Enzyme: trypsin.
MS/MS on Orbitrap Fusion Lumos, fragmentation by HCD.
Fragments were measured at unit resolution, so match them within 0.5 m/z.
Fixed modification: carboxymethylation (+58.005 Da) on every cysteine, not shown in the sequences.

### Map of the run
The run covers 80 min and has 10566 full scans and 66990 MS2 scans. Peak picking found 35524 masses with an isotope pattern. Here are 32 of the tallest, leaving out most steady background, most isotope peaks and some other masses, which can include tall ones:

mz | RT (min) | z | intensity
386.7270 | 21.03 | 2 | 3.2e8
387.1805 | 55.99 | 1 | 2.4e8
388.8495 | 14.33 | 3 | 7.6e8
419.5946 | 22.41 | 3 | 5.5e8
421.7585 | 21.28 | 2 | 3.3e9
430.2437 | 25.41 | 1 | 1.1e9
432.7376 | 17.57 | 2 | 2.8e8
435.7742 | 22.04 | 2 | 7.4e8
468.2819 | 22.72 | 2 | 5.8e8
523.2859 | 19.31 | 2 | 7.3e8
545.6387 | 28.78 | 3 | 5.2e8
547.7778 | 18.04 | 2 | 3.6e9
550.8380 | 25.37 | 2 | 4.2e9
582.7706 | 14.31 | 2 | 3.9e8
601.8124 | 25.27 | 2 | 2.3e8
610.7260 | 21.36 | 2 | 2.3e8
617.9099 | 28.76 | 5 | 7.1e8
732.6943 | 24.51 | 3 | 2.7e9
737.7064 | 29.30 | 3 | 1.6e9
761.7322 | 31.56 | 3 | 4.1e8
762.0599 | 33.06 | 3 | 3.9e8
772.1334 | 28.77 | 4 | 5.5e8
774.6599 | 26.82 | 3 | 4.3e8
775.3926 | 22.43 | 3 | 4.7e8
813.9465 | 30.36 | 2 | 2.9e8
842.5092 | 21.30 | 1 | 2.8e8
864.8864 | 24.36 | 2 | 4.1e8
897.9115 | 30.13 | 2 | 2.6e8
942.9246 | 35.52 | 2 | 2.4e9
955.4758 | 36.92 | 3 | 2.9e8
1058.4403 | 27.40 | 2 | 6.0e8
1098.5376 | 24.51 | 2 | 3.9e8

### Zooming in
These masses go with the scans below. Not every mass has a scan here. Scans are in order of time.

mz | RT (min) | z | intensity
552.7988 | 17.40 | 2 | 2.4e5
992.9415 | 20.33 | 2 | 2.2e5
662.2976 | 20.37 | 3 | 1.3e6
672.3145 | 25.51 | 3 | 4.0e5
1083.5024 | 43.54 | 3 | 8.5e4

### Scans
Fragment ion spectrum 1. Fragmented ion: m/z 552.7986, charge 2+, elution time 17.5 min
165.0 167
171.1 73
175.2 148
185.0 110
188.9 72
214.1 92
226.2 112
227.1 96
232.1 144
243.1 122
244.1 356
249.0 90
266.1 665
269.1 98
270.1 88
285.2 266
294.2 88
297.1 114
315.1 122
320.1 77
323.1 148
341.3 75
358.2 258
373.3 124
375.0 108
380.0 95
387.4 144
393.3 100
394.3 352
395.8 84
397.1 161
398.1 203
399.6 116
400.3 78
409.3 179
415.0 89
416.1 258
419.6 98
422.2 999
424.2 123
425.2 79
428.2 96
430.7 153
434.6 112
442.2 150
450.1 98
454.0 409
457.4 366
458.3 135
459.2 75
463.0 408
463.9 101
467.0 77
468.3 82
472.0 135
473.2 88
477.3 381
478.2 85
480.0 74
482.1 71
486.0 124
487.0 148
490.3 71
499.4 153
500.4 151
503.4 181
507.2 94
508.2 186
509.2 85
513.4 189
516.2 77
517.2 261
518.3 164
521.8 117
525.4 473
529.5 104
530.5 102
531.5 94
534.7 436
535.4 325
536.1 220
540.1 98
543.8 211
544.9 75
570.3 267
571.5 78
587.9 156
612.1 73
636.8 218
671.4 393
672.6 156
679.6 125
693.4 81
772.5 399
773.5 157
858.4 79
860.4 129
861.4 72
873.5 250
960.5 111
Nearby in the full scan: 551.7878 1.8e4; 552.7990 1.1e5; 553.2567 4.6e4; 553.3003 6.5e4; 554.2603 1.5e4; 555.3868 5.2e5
Annotation: y(2) (244.1) | y(3) (358.2) | y(4) (457.4) | y(5) (570.3) | y(6) (671.4) | y(7) (772.5) | y(8) (873.5) | y(9) (960.5) | b(3) (232.1) | b(6) (535.4) | b(9) (861.4) | y(3)-NH3 (341.3) | b(3)-H2O (214.1) | b(4)-H2O (315.1) | b(5)-H2O (416.1) | b(6)-H2O (517.2) | precursor-H2O 2+ (543.8) | y(4) iso1 (458.3) | y(6) iso1 (672.6) | y(7) iso1 (773.5)
Candidates:
1. SGSTTTIVNPK, probability 0.99

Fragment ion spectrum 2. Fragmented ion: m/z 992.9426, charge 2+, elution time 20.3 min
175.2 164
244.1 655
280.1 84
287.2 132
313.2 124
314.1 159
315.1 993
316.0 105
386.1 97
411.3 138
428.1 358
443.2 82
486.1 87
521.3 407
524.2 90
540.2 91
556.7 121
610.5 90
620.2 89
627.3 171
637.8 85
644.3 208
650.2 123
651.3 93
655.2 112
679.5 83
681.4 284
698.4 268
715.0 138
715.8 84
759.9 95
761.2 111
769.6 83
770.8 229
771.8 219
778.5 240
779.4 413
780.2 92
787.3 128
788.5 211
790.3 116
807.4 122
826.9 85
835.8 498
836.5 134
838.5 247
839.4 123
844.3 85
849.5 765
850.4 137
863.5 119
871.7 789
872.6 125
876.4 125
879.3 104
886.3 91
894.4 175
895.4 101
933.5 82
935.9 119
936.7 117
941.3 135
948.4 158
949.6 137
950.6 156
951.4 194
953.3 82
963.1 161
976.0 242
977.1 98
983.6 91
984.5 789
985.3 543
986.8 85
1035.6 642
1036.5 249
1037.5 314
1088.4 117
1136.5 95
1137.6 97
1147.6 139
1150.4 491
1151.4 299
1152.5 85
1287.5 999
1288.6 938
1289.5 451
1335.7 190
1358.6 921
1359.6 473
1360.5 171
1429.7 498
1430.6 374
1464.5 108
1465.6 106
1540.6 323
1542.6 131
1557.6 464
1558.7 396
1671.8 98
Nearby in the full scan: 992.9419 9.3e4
Annotation: y(1) (175.2) | y(4) (521.3) | y(5) (650.2) | y(7) (849.5) | y(8) (948.4) | y(9) (1035.6) | y(10) (1150.4) | y(11) (1287.5) | y(11) 2+ (644.3) | y(12) (1358.6) | y(13) (1429.7) | y(14) (1557.6) | y(14) 2+ (779.4) | y(15) 2+ (835.8) | y(16) 2+ (871.7) | b(2) (244.1) | b(3) (315.1) | b(4) (428.1) | b(6) (627.3) | b(7) (698.4) | b(10) (1037.5) | b(11) (1136.5) | b(13) (1335.7) | y(14)-NH3 (1540.6) | b(4)-NH3 (411.3) | b(7)-NH3 (681.4) | b(9)-NH3 (933.5) | a(3) (287.2) | a(8) (807.4) | y(7) iso1 (850.4) | y(9) iso1 (1036.5) | y(10) iso1 (1151.4) | y(11) iso1 (1288.6) | y(12) iso1 (1359.6) | y(13) iso1 (1430.6) | y(14) iso1 (1558.7)
Candidates:
1. NEAIQAAHDSVAQEGQCR, probability 0.99

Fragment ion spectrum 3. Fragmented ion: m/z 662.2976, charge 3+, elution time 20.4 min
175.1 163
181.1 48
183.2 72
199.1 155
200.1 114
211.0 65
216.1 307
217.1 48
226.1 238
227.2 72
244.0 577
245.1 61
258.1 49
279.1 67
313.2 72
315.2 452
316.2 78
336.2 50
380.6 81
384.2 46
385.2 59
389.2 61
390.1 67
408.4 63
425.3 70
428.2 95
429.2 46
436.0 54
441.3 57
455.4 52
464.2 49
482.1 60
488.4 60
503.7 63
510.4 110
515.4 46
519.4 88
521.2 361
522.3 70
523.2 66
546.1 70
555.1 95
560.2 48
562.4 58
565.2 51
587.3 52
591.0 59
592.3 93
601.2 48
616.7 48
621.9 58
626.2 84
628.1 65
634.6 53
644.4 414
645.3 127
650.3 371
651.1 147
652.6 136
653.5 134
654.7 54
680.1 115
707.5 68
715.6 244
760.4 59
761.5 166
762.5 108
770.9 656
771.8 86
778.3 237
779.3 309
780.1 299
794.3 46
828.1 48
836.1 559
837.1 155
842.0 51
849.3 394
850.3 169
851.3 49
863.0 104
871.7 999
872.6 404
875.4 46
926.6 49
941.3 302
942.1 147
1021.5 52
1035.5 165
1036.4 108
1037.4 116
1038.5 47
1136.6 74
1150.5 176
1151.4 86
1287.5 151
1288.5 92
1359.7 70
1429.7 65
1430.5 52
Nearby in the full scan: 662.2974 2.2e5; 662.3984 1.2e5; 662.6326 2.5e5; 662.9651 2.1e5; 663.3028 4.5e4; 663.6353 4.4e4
Same neutral mass as scan 2, at another charge and at about the same time. The peaks in common include that scan's y(9), y(10), y(11), y(11) 2+, y(13), y(14) 2+, y(15) 2+ and y(16) 2+.
Annotation: y(1) (175.1) | y(2) (336.2) | y(3) (464.2) | y(4) (521.2) | y(5) (650.3) | y(6) (778.3) | y(7) (849.3) | y(7) 2+ (425.3) | y(9) (1035.5) | y(10) (1150.5) | y(11) (1287.5) | y(11) 2+ (644.4) | y(12) 2+ (680.1) | y(13) (1429.7) | y(13) 2+ (715.6) | y(14) 2+ (779.3) | y(15) 2+ (836.1) | y(16) 2+ (871.7) | b(2) (244.0) | b(3) (315.2) | b(4) (428.2) | b(10) (1037.4) | b(10) 2+ (519.4) | b(11) (1136.6) | b(15) 2+ (761.5) | y(6)-H2O (760.4) | b(2)-H2O (226.1) | b(10)-H2O 2+ (510.4) | a(2) (216.1) | y(4) iso1 (522.3) | y(5) iso1 (651.1) | y(7) iso1 (850.3) | y(9) iso1 (1036.4) | b(10) iso1 (1038.5) | y(10) iso1 (1151.4) | y(11) iso1 (1288.5) | y(13) iso1 (1430.5)
Candidates:
1. NEAIQAAHDSVAQEGQCR, probability 0.99

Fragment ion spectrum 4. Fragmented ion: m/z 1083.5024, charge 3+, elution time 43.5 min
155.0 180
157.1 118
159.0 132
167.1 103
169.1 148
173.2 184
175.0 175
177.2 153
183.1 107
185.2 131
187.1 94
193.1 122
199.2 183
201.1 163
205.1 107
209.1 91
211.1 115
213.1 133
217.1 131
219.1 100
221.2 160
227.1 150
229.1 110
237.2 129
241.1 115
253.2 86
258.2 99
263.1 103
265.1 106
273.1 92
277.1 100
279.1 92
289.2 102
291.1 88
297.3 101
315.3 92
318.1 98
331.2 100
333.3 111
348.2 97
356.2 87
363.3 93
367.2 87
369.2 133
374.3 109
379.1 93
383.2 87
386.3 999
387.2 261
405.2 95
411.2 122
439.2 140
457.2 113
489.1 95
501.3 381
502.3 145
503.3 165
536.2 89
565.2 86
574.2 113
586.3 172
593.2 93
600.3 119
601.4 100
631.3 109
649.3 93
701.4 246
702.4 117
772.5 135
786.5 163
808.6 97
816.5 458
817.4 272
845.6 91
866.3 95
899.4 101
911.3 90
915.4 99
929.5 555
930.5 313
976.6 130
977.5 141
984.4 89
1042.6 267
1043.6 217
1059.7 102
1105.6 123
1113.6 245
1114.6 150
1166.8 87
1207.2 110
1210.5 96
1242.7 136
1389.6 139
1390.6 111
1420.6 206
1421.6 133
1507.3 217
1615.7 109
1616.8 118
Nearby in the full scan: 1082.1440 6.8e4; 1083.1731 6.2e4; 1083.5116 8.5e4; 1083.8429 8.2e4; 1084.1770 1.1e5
Annotation: y(2) (289.2) | y(3) (386.3) | y(4) (501.3) | y(5) (600.3) | y(6) (701.4) | y(7) (816.5) | y(8) (929.5) | y(9) (1042.6) | y(10) (1113.6) | y(11) (1242.7) | y(12) (1389.6) | y(14) 2+ (808.6) | b(2) (201.1) | b(3) (258.2) | b(5) (536.2) | b(6) (649.3) | b(9) (976.6) | b(10) (1105.6) | b(13) (1420.6) | y(1)-H2O (157.1) | y(3)-NH3 (369.2) | b(2)-H2O (183.1) | a(2) (173.2) | y(3) iso1 (387.2) | y(4) iso1 (502.3) | y(6) iso1 (702.4) | y(7) iso1 (817.4) | y(8) iso1 (930.5) | y(9) iso1 (1043.6) | y(10) iso1 (1114.6) | y(12) iso1 (1390.6) | b(13) iso1 (1421.6)
Candidates:
1. SLGYDLPMVEEGEPDPEFEAILDTVDPNR as its M+1 isotope, probability 0.35
2. something unlisted, probability 0.65

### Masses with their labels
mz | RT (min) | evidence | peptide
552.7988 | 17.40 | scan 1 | SGSTTTIVNPK
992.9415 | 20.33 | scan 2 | NEAIQAAHDSVAQEGQCR
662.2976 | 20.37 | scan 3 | NEAIQAAHDSVAQEGQCR
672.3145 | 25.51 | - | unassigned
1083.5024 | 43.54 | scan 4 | SLGYDLPMVEEGEPDPEFEAILDTVDPNR as its M+1 isotope (only a guess)